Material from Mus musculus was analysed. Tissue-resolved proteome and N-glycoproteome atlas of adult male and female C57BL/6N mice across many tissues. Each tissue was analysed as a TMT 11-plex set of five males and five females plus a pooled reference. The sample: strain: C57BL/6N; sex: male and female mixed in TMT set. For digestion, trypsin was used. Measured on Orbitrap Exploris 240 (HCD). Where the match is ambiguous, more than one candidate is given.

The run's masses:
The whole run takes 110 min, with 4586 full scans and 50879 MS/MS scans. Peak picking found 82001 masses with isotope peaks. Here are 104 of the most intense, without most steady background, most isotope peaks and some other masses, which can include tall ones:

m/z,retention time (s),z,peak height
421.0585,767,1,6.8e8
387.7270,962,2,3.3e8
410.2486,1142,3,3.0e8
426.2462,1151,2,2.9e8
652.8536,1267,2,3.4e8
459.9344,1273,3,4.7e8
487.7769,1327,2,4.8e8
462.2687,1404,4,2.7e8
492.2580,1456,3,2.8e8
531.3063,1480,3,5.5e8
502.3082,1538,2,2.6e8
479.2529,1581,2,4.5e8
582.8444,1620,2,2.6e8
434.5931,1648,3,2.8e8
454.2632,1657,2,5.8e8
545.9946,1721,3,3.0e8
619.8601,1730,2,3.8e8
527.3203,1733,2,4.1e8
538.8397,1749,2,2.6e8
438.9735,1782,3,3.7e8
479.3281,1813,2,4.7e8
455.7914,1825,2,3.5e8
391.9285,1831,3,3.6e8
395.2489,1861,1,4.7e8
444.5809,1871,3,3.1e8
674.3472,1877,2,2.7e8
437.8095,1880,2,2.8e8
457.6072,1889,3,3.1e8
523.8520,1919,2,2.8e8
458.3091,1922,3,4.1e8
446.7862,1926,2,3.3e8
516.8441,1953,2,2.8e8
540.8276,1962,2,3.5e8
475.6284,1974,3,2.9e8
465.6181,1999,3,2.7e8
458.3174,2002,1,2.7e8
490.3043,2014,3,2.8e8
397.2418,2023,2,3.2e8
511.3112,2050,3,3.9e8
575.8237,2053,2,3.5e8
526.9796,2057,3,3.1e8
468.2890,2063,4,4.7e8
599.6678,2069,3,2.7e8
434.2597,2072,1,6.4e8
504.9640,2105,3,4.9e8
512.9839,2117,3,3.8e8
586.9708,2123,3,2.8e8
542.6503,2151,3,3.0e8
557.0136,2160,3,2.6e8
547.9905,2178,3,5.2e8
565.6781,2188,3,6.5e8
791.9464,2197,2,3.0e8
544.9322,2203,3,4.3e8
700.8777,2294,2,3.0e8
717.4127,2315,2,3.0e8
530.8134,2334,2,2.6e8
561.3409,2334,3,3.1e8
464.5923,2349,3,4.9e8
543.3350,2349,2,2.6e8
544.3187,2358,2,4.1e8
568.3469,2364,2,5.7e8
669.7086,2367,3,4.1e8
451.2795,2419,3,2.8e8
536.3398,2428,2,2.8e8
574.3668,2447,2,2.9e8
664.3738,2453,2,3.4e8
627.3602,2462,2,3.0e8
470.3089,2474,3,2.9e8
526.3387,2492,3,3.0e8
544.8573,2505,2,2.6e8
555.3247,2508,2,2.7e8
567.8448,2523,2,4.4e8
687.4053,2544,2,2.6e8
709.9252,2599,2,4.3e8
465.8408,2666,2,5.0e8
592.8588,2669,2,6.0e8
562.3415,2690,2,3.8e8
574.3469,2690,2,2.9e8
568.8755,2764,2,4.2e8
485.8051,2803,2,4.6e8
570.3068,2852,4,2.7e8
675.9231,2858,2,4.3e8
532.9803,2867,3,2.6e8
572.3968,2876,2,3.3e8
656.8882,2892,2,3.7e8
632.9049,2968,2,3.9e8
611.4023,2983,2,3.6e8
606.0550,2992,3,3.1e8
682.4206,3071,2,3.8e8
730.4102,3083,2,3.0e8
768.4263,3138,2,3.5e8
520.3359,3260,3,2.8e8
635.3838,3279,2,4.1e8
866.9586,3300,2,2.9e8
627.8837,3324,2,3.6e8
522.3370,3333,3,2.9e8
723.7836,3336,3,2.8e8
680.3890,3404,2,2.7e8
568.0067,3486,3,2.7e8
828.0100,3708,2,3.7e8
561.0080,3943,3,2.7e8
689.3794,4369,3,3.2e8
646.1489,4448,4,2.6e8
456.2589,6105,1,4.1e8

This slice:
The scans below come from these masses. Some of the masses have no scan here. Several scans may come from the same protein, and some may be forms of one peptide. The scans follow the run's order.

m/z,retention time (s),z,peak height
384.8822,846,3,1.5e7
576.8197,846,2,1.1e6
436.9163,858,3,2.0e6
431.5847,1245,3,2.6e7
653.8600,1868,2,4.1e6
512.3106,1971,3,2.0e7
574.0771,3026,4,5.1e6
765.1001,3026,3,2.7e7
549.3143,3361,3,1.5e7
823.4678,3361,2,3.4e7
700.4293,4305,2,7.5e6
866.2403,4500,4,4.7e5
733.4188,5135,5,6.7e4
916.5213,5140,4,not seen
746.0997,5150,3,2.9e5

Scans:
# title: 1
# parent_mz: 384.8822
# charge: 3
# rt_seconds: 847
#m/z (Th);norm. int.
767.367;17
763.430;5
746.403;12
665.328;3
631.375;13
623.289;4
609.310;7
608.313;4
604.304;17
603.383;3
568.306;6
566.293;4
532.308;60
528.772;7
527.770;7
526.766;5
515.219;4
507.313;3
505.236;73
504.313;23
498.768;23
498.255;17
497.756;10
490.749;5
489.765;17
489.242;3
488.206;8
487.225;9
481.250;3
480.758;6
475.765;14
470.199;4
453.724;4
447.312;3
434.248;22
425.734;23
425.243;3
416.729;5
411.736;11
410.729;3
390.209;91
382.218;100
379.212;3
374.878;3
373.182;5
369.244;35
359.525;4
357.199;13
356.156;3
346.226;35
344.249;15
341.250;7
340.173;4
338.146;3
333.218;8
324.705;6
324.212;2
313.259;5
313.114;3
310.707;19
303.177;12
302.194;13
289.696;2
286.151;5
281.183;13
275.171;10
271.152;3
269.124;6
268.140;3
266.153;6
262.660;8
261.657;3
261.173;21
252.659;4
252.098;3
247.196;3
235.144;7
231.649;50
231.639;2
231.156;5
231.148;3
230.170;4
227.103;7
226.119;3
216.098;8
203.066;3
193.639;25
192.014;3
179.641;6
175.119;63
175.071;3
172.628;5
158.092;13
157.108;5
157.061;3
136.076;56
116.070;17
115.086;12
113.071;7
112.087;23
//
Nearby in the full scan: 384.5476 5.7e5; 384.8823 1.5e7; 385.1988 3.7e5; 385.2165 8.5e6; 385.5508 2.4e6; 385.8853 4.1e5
Proposed sequence: [TMT6plex]-RYVDSQR [0.99]
Protein: Flavin-containing monooxygenase 5 (Fmo5, P97872)
Matched peaks:
- imm. R-NH3, 112.087
- imm. Y, 136.076
- y1-H2O, 157.108
- y1-NH3, 158.092
- int DS-CO, 175.071
- y1, 175.119
- b1²⁺, 193.639
- int DS, 203.066
- int SQ, 216.098
- tag ion, 230.170
- b2²⁺, 275.171
- y2-NH3, 286.151
- y2, 303.177
- b3²⁺, 324.705
- y3-NH3, 373.182
- b4²⁺, 382.218
- y3, 390.209
- b5-H2O²⁺, 416.729
- b5²⁺, 425.734
- b6-H2O²⁺, 480.758
- b6-NH3²⁺, 481.250
- y4-H2O, 487.225
- y4-NH3, 488.206
- b6²⁺, 489.765
- y4, 505.236
- b2-NH3, 532.308
- y5, 604.304
- b3-NH3, 631.375
- b4-NH3, 746.403
- b4, 763.430
- y6, 767.367

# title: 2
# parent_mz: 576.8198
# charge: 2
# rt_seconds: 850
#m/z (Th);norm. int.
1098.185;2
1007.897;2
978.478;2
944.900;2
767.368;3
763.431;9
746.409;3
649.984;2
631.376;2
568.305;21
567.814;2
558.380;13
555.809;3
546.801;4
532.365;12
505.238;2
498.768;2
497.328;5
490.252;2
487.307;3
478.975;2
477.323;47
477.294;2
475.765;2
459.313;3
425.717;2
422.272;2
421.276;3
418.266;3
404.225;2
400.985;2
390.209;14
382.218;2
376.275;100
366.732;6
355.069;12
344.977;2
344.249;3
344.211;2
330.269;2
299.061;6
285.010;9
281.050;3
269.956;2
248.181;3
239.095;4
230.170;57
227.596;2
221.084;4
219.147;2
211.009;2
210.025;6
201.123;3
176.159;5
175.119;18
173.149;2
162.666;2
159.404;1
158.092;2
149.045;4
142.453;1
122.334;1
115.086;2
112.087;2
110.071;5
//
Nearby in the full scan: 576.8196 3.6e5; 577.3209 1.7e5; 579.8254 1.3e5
Same neutral mass as scan 1, in a different charge state and at about the same time. Shared peaks include that scan's b4, b4²⁺, y1, y3, y4 and y6.
Proposed sequence: [TMT6plex]-RYVDSQR [0.85]
Protein: Flavin-containing monooxygenase 5 (Fmo5, P97872)
Matched peaks:
- imm. R-NH3, 112.087
- y1-NH3, 158.092
- y1, 175.119
- tag ion, 230.170
- b4²⁺, 382.218
- y3, 390.209
- y4, 505.238
- prec-H2O²⁺, 567.814
- prec-NH3²⁺, 568.305
- b3-NH3, 631.376
- b4-NH3, 746.409
- b4, 763.431
- y6, 767.368

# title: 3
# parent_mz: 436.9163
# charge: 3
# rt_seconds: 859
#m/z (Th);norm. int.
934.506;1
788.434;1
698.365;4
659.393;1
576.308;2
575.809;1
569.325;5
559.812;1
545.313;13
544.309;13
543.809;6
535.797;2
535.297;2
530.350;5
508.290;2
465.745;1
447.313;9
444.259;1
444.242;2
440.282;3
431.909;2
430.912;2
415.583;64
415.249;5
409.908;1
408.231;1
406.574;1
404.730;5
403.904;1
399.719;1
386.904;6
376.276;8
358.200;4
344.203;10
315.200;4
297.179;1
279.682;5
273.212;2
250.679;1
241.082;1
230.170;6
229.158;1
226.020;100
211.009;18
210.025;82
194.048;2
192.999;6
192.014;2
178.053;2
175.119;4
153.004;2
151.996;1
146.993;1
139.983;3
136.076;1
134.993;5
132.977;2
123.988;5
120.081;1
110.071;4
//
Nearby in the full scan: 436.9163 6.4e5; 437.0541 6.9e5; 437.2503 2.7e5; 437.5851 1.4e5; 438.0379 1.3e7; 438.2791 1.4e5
Proposed sequence: [TMT6plex]-AREEM[Oxidation]AK[TMT6plex] [0.90]
Protein: Flavin-containing monooxygenase 5 (Fmo5, P97872)
Matched peaks:
- b2²⁺, 229.158
- tag ion, 230.170
- a1, 273.212
- b4²⁺, 358.200
- y1, 376.276
- prec-CH4SO³⁺, 415.583
- prec-H2O³⁺, 430.912
- b2-NH3, 440.282
- y2, 447.313
- y3-CH4SO, 530.350
- b3-NH3, 569.325
- y4-CH4SO, 659.393
- b4-NH3, 698.365
- y5-CH4SO, 788.434

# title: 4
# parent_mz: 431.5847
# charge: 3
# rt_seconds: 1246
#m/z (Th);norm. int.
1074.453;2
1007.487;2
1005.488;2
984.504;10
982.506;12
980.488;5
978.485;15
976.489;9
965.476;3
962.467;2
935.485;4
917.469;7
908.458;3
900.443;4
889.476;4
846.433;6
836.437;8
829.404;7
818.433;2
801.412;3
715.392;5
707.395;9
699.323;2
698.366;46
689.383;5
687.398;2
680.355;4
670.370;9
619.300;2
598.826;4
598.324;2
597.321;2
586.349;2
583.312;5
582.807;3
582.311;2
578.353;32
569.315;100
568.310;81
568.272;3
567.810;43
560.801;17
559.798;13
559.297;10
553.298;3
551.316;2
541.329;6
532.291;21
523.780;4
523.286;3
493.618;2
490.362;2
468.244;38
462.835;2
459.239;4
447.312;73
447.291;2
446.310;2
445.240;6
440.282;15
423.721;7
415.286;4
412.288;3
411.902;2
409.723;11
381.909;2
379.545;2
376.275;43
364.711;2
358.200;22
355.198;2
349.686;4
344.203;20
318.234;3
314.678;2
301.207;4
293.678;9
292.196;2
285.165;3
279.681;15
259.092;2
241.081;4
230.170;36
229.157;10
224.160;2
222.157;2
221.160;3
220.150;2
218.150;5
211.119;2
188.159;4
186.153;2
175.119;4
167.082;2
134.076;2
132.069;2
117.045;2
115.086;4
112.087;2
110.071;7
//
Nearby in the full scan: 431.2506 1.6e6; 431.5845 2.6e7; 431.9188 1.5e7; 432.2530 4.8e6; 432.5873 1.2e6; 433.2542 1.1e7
Compared with scan 3, this peptide measures about 15.99 Da lighter. Recurring here: scan 3's b2²⁺, b4²⁺, y1 and y2.
Proposed sequence: [TMT6plex]-AREEMAK[TMT6plex] [0.99]
Protein: Flavin-containing monooxygenase 5 (Fmo5, P97872)
Matched peaks:
- imm. R-NH3, 112.087
- b2-H2O²⁺, 220.150
- y2²⁺, 224.160
- b2²⁺, 229.157
- tag ion, 230.170
- int EE-H2O, 241.081
- int EE, 259.092
- b3-NH3²⁺, 285.165
- b3²⁺, 293.678
- b1, 301.207
- b4-NH3²⁺, 349.686
- b4²⁺, 358.200
- y1, 376.275
- b5²⁺, 423.721
- b2-NH3, 440.282
- y2, 447.312
- b6²⁺, 459.239
- y3, 578.353
- b3, 586.349
- a4, 687.398
- y4-H2O, 689.383
- b4-NH3, 698.366
- y4, 707.395
- b4, 715.392
- y5-H2O, 818.433
- b5-NH3, 829.404
- y5, 836.437
- b5, 846.433
- a6, 889.476
- b6-NH3, 900.443
- b6, 917.469

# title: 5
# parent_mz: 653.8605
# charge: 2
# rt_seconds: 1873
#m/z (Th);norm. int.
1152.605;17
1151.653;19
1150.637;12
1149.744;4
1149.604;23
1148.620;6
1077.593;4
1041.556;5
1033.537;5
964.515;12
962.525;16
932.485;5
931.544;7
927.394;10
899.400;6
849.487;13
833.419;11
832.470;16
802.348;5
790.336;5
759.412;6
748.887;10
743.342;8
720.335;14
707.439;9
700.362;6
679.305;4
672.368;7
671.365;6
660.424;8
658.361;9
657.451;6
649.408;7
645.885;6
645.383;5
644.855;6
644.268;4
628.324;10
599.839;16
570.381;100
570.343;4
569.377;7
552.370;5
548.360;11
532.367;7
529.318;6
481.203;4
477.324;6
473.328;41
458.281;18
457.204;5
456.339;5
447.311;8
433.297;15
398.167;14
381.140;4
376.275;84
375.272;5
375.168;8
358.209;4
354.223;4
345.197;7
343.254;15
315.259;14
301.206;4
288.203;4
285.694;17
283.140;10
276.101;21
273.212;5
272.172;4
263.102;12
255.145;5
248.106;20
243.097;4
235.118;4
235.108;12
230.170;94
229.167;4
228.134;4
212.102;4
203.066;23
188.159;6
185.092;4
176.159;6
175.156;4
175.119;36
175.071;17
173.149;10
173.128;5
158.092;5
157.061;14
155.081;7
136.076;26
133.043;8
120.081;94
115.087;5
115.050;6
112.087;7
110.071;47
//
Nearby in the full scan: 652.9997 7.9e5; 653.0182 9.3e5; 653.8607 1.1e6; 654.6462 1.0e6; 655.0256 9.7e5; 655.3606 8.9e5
Proposed sequence: [TMT6plex]-DSSGGSLVTVR [0.70]
Protein: Flavin-containing monooxygenase 5 (Fmo5, P97872), if the peptide is right
Matched peaks:
- imm. R-NH3, 112.087
- y1-NH3, 158.092
- y1, 175.119
- tag ion, 230.170
- b1, 345.197
- y3-NH3, 358.209
- y5-H2O, 569.377
- prec-H2O²⁺, 644.855
- b6, 720.335
- b7, 833.419
- b8, 932.485
- y10, 962.525
- b9, 1033.537

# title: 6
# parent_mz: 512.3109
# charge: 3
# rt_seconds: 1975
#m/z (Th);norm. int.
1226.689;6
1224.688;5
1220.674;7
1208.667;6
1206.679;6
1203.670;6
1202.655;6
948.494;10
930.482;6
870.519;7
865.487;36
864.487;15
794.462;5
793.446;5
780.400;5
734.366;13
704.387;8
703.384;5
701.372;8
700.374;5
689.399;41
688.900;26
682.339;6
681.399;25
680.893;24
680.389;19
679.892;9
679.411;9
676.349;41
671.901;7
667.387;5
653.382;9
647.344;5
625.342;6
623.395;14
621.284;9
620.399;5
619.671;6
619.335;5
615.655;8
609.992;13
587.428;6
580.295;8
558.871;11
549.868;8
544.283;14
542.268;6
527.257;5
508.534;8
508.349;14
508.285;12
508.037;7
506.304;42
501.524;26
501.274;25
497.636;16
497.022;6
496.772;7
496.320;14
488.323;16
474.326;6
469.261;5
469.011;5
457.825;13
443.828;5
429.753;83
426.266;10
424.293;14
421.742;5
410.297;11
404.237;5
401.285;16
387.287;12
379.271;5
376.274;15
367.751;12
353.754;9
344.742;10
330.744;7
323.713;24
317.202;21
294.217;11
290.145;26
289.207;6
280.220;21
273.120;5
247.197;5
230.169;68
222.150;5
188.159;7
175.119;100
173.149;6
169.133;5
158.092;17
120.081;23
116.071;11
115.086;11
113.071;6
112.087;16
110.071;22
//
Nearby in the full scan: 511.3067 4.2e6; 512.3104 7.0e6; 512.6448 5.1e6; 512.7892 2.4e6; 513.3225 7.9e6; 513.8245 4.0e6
Proposed sequence: [TMT6plex]-K[TMT6plex]TILTTEDR [0.99]
Protein: Flavin-containing monooxygenase 5 (Fmo5, P97872)
Matched peaks:
- imm. R-NH3, 112.087
- y1-NH3, 158.092
- y1, 175.119
- tag ion, 230.169
- y2-NH3, 273.120
- y2, 290.145
- b1²⁺, 294.217
- b2²⁺, 344.742
- b3²⁺, 401.285
- b4²⁺, 457.825
- prec-H2O³⁺, 506.304
- b5²⁺, 508.349
- b6-H2O²⁺, 549.868
- b6²⁺, 558.871
- b1, 587.428
- y5, 621.284
- b7²⁺, 623.395
- b8-H2O²⁺, 671.901
- y6, 734.366
- y8-H2O, 930.482
- y8, 948.494

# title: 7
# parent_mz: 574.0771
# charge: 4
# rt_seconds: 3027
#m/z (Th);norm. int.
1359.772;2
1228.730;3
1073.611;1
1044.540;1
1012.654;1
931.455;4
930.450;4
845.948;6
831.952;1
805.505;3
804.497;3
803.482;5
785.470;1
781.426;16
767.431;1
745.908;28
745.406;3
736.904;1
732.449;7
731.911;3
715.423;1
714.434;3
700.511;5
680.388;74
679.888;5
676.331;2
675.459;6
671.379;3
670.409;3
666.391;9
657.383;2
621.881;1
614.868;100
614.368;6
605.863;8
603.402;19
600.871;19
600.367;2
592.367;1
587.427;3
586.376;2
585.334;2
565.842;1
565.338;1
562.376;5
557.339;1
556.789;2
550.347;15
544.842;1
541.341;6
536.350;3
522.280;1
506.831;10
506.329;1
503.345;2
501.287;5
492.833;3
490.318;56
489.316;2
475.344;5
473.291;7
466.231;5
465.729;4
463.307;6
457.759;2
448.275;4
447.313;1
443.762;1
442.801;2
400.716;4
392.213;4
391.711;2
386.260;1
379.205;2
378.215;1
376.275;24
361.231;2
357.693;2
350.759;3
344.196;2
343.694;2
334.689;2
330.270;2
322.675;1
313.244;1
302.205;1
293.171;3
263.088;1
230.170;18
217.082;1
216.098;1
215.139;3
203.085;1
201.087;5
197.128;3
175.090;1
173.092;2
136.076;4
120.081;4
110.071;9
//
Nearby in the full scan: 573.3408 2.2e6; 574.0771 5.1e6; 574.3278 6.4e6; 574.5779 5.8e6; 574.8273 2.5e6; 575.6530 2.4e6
Proposed sequence: [TMT6plex]-K[TMT6plex]LPSQSEMMAEINK[TMT6plex] [0.99]
Protein: Flavin-containing monooxygenase 5 (Fmo5, P97872)
Matched peaks:
- int AE-CO, 173.092
- int MA-CO, 175.090
- int AE, 201.087
- int MA, 203.085
- int SQ, 216.098
- int SE, 217.082
- tag ion, 230.170
- int MM, 263.088
- y3²⁺, 302.205
- b2²⁺, 350.759
- y1, 376.275
- b4²⁺, 442.801
- y2-NH3, 473.291
- y2, 490.318
- b5²⁺, 506.831
- b6-H2O²⁺, 541.341
- b6²⁺, 550.347
- y3-NH3, 586.376
- b1, 587.427
- y3, 603.402
- b7-H2O²⁺, 605.863
- b7²⁺, 614.868
- b8-H2O²⁺, 671.379
- b8²⁺, 680.388
- b2, 700.511
- y4-H2O, 714.434
- y4-NH3, 715.423
- y4, 732.449
- b9-H2O²⁺, 736.904
- b9²⁺, 745.908
- b10²⁺, 781.426
- y5-H2O, 785.470
- y5, 803.482
- b11²⁺, 845.948
- b5, 1012.654
- b7, 1228.730
- b8, 1359.772

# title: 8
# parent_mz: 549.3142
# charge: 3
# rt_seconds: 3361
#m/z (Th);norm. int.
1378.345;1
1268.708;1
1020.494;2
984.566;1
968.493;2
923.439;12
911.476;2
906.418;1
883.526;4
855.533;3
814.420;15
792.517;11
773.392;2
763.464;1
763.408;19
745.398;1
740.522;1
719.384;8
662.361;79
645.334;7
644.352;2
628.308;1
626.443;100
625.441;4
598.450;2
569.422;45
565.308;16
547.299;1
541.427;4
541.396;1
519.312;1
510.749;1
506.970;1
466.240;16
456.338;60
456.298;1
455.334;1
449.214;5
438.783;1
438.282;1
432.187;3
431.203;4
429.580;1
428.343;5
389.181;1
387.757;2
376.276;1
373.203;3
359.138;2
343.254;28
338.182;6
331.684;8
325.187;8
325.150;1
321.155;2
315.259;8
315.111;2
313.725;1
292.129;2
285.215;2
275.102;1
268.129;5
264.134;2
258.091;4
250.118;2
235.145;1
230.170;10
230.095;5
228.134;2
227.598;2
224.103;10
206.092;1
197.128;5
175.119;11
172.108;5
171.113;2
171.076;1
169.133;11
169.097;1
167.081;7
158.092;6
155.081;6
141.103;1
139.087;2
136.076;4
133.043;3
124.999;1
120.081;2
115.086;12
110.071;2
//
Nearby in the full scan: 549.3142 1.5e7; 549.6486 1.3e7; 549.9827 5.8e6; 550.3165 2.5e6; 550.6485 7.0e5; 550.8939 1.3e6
Proposed sequence: [TMT6plex]-LLLGPC[Carbamidomethyl]TPVQYR [0.99]
Protein: Flavin-containing monooxygenase 5 (Fmo5, P97872)
Matched peaks:
- imm. C(cam), 133.043
- imm. Y, 136.076
- int GP, 155.081
- y1-NH3, 158.092
- int PV-CO, 169.133
- int LG, 171.113
- y1, 175.119
- int PV, 197.128
- int VQ, 228.134
- int PC[Carbamidomethyl]-CO, 230.095
- tag ion, 230.170
- int PC[Carbamidomethyl], 258.091
- int QY-CO, 264.134
- int QY, 292.129
- int GPC[Carbamidomethyl], 315.111
- a1, 315.259
- y2-NH3, 321.155
- int PVQ, 325.187
- y5²⁺, 331.684
- y2, 338.182
- b1, 343.254
- int PC[Carbamidomethyl]T, 359.138
- y6-H2O²⁺, 373.203
- a2, 428.343
- y3-NH3, 449.214
- b2, 456.338
- y3, 466.240
- y8²⁺, 510.749
- a3, 541.427
- y4-H2O, 547.299
- y4, 565.308
- b3, 569.422
- a4, 598.450
- b4, 626.443
- y5-NH3, 645.334
- y5, 662.361
- y6-H2O, 745.398
- y6, 763.408
- a6, 855.533
- b6, 883.526
- y7-NH3, 906.418
- y7, 923.439
- b7, 984.566
- y8, 1020.494

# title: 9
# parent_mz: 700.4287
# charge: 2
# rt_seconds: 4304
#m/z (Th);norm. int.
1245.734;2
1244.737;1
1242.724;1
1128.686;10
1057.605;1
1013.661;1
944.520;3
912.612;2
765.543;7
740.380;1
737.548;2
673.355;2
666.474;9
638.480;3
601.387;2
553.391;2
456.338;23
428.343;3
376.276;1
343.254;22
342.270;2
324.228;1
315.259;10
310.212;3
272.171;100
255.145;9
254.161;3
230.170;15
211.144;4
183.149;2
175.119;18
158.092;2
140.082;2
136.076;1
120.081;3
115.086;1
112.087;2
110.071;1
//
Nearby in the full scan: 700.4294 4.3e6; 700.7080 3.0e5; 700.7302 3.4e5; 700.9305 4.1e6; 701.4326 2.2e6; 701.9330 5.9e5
Proposed sequence: [TMT6plex]-ILPLVFTDPR [0.99]
Protein: Flavin-containing monooxygenase 5 (Fmo5, P97872)
Matched peaks:
- imm. R-NH3, 112.087
- imm. F, 120.081
- y1-NH3, 158.092
- y1, 175.119
- int LP-CO, 183.149
- int LP, 211.144
- tag ion, 230.170
- y2-H2O, 254.161
- y2-NH3, 255.145
- y2, 272.171
- int PLV, 310.212
- a1, 315.259
- int LPL, 324.228
- b1, 343.254
- a2, 428.343
- b2, 456.338
- b3, 553.391
- a4, 638.480
- b4, 666.474
- int PLVFTD, 673.355
- a5, 737.548
- b5, 765.543
- b6, 912.612
- y8, 944.520
- b7, 1013.661
- y9, 1057.605
- b8, 1128.686

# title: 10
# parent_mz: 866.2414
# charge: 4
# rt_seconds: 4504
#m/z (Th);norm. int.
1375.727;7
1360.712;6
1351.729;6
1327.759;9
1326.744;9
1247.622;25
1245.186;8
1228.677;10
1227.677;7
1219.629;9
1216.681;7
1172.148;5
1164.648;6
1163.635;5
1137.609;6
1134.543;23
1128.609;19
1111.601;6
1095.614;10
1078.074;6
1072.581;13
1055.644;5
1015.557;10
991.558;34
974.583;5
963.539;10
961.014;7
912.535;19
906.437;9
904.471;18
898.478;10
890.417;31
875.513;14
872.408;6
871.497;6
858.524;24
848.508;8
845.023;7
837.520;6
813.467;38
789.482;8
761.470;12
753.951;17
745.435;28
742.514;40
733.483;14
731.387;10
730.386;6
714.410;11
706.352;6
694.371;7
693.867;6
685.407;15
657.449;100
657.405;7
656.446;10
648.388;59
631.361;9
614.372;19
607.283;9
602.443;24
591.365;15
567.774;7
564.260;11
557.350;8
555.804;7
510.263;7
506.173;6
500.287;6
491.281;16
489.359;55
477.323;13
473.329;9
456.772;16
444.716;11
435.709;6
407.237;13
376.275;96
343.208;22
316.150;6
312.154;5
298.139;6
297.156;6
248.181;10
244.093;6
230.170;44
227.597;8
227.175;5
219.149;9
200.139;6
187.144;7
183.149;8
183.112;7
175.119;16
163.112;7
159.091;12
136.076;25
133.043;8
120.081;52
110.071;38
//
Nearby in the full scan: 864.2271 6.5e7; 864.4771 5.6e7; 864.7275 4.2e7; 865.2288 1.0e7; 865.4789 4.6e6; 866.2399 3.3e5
Proposed sequence: [TMT6plex]-DVLGAQVSEVVPLPEHGVSVVFVNLGNTK[TMT6plex] [0.99]
Protein: Methylmalonyl-CoA epimerase, mitochondrial (Mcee, Q9D1I5)
Matched peaks:
- imm. H, 110.071
- imm. F, 120.081
- tag ion, 230.170
- int VSE-H2O, 298.139
- int VSE, 316.150
- y1, 376.275
- y2, 477.323
- b3, 557.350
- y3, 591.365
- int PEHGVS, 607.283
- b4, 614.372
- y4-NH3, 631.361
- y4, 648.388
- b5, 685.407
- y5, 761.470
- b6, 813.467
- y6, 875.513
- b7, 912.535
- y16²⁺, 963.539
- y7, 974.583
- b9, 1128.609
- b10, 1227.677
- b10+i, 1228.677
- b11, 1326.744

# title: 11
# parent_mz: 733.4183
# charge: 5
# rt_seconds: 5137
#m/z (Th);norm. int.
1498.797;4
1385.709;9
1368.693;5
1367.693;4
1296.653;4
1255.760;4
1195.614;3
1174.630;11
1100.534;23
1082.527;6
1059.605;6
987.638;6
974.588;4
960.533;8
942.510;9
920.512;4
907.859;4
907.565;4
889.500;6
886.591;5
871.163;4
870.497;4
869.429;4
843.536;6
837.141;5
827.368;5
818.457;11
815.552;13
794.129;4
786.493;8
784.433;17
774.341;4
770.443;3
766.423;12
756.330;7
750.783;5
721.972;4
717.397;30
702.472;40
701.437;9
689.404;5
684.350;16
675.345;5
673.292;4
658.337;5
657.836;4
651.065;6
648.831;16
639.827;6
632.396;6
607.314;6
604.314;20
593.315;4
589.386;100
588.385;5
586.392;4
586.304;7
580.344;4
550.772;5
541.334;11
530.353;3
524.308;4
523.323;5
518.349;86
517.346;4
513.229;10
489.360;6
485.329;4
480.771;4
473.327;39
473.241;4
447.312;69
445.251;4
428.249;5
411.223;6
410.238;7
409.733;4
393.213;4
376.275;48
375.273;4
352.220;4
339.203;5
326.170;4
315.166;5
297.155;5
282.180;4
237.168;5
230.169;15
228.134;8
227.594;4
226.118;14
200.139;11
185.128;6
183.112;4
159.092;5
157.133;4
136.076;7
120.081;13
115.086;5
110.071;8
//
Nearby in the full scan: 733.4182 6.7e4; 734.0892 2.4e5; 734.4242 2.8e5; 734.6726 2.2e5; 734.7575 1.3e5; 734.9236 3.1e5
Proposed sequence: [TMT6plex]-EASSLPQLVEMIADHQIETGLLK[TMT6plex]PDLK[TMT6plex] [0.90]
Protein: Electrogenic sodium bicarbonate cotransporter 1 (Slc4a4, O88343)
Matched peaks:
- imm. H, 110.071
- tag ion, 230.169
- y1, 376.275
- y2, 489.360
- b4-H2O, 586.304
- y6²⁺, 586.392
- b4, 604.314
- a5, 689.404
- y4, 701.437
- b5, 717.397
- y9²⁺, 721.972
- y10²⁺, 786.493
- y17³⁺, 794.129
- y18³⁺, 837.141
- y20³⁺, 907.859
- b7, 942.510

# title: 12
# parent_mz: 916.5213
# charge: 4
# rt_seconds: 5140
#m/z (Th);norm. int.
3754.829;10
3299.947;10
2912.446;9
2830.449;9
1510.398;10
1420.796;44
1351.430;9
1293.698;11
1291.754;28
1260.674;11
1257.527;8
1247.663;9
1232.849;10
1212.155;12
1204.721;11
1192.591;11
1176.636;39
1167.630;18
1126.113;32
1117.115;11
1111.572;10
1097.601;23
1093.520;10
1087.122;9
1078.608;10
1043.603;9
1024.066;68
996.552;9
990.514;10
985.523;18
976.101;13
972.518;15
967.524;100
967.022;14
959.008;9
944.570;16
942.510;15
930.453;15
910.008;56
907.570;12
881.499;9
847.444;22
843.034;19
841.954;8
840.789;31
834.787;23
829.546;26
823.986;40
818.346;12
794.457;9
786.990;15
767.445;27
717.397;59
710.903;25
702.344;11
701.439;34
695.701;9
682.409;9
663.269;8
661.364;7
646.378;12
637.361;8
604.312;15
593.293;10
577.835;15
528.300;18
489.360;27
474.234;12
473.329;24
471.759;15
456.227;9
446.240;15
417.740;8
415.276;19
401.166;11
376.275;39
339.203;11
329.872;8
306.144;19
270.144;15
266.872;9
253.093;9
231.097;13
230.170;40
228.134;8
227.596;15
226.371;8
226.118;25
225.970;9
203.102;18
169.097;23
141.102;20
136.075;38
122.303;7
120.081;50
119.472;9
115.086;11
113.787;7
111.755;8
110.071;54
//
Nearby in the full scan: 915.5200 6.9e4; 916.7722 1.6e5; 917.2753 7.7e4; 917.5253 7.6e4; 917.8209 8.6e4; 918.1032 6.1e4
The same neutral mass as scan 11, in a different charge state and at about the same time. The peaks in common include that scan's b4, b5, b7, y1, y2 and y4.
Proposed sequence: [TMT6plex]-EASSLPQLVEMIADHQIETGLLK[TMT6plex]PDLK[TMT6plex] [0.90]
Protein: Electrogenic sodium bicarbonate cotransporter 1 (Slc4a4, O88343)
Matched peaks:
- imm. H, 110.071
- tag ion, 230.170
- y1, 376.275
- y2, 489.360
- b4, 604.312
- y4, 701.439
- b5, 717.397
- y11²⁺, 843.034
- b7, 942.510
- y25³⁺, 1078.608

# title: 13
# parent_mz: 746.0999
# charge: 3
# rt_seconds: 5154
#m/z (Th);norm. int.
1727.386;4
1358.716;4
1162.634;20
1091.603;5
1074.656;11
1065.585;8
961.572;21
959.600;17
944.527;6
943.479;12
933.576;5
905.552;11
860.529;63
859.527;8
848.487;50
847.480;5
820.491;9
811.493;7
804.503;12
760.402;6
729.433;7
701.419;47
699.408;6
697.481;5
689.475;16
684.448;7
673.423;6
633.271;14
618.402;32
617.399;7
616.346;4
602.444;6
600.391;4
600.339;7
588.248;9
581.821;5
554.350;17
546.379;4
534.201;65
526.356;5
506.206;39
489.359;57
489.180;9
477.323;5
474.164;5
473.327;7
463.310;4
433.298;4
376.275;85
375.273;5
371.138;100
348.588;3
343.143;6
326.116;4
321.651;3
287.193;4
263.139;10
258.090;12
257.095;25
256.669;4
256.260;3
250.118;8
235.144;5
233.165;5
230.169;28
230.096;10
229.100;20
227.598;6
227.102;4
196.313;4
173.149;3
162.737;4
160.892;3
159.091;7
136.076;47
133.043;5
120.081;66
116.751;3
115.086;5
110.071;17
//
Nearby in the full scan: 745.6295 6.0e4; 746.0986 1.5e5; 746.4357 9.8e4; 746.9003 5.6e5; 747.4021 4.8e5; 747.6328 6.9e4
Proposed sequence: [TMT6plex]-GPGLFFILPC[Carbamidomethyl]TDSLIK[TMT6plex] [0.99]
Protein: Stomatin (Stom, P54116)
Matched peaks:
- imm. F, 120.081
- imm. C(cam), 133.043
- tag ion, 230.169
- b1, 287.193
- y1, 376.275
- int PC[Carbamidomethyl]TD, 474.164
- y2, 489.359
- a4, 526.356
- b4, 554.350
- y8²⁺, 581.821
- y3, 602.444
- a5, 673.423
- y4, 689.475
- b5, 701.419
- y5, 804.503
- a6, 820.491
- b6, 848.487
- y6, 905.552
- a7, 933.576
- b7, 961.572
- y7, 1065.585
- b8, 1074.656
- y8, 1162.634

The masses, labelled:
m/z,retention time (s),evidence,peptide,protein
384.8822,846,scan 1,[TMT6plex]-RYVDSQR,Fmo5
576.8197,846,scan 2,[TMT6plex]-RYVDSQR,Fmo5
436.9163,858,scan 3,[TMT6plex]-AREEM[Oxidation]AK[TMT6plex],Fmo5
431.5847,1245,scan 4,[TMT6plex]-AREEMAK[TMT6plex],Fmo5
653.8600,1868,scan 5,[TMT6plex]-DSSGGSLVTVR (uncertain),"Fmo5, if the peptide is right"
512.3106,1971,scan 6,[TMT6plex]-K[TMT6plex]TILTTEDR,Fmo5
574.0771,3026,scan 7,[TMT6plex]-K[TMT6plex]LPSQSEMMAEINK[TMT6plex],Fmo5
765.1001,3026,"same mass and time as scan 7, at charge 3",[TMT6plex]-K[TMT6plex]LPSQSEMMAEINK[TMT6plex],Fmo5
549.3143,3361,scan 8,[TMT6plex]-LLLGPC[Carbamidomethyl]TPVQYR,Fmo5
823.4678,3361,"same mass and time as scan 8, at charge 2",[TMT6plex]-LLLGPC[Carbamidomethyl]TPVQYR,Fmo5
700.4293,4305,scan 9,[TMT6plex]-ILPLVFTDPR,Fmo5
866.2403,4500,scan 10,[TMT6plex]-DVLGAQVSEVVPLPEHGVSVVFVNLGNTK[TMT6plex],Mcee
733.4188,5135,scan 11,[TMT6plex]-EASSLPQLVEMIADHQIETGLLK[TMT6plex]PDLK[TMT6plex],Slc4a4
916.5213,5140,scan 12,[TMT6plex]-EASSLPQLVEMIADHQIETGLLK[TMT6plex]PDLK[TMT6plex],Slc4a4
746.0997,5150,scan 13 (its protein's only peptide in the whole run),[TMT6plex]-GPGLFFILPC[Carbamidomethyl]TDSLIK[TMT6plex],Stom (rests on one peptide)

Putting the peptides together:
- Scans 1, 2, 3, 4, 6, 7, 8 and 9: 6 peptides of Flavin-containing monooxygenase 5 (Fmo5, P97872). These scans cover residues 398-425, 449-458, 463-474 and 486-494 of its 533 residues. Scan 5 may belong here too.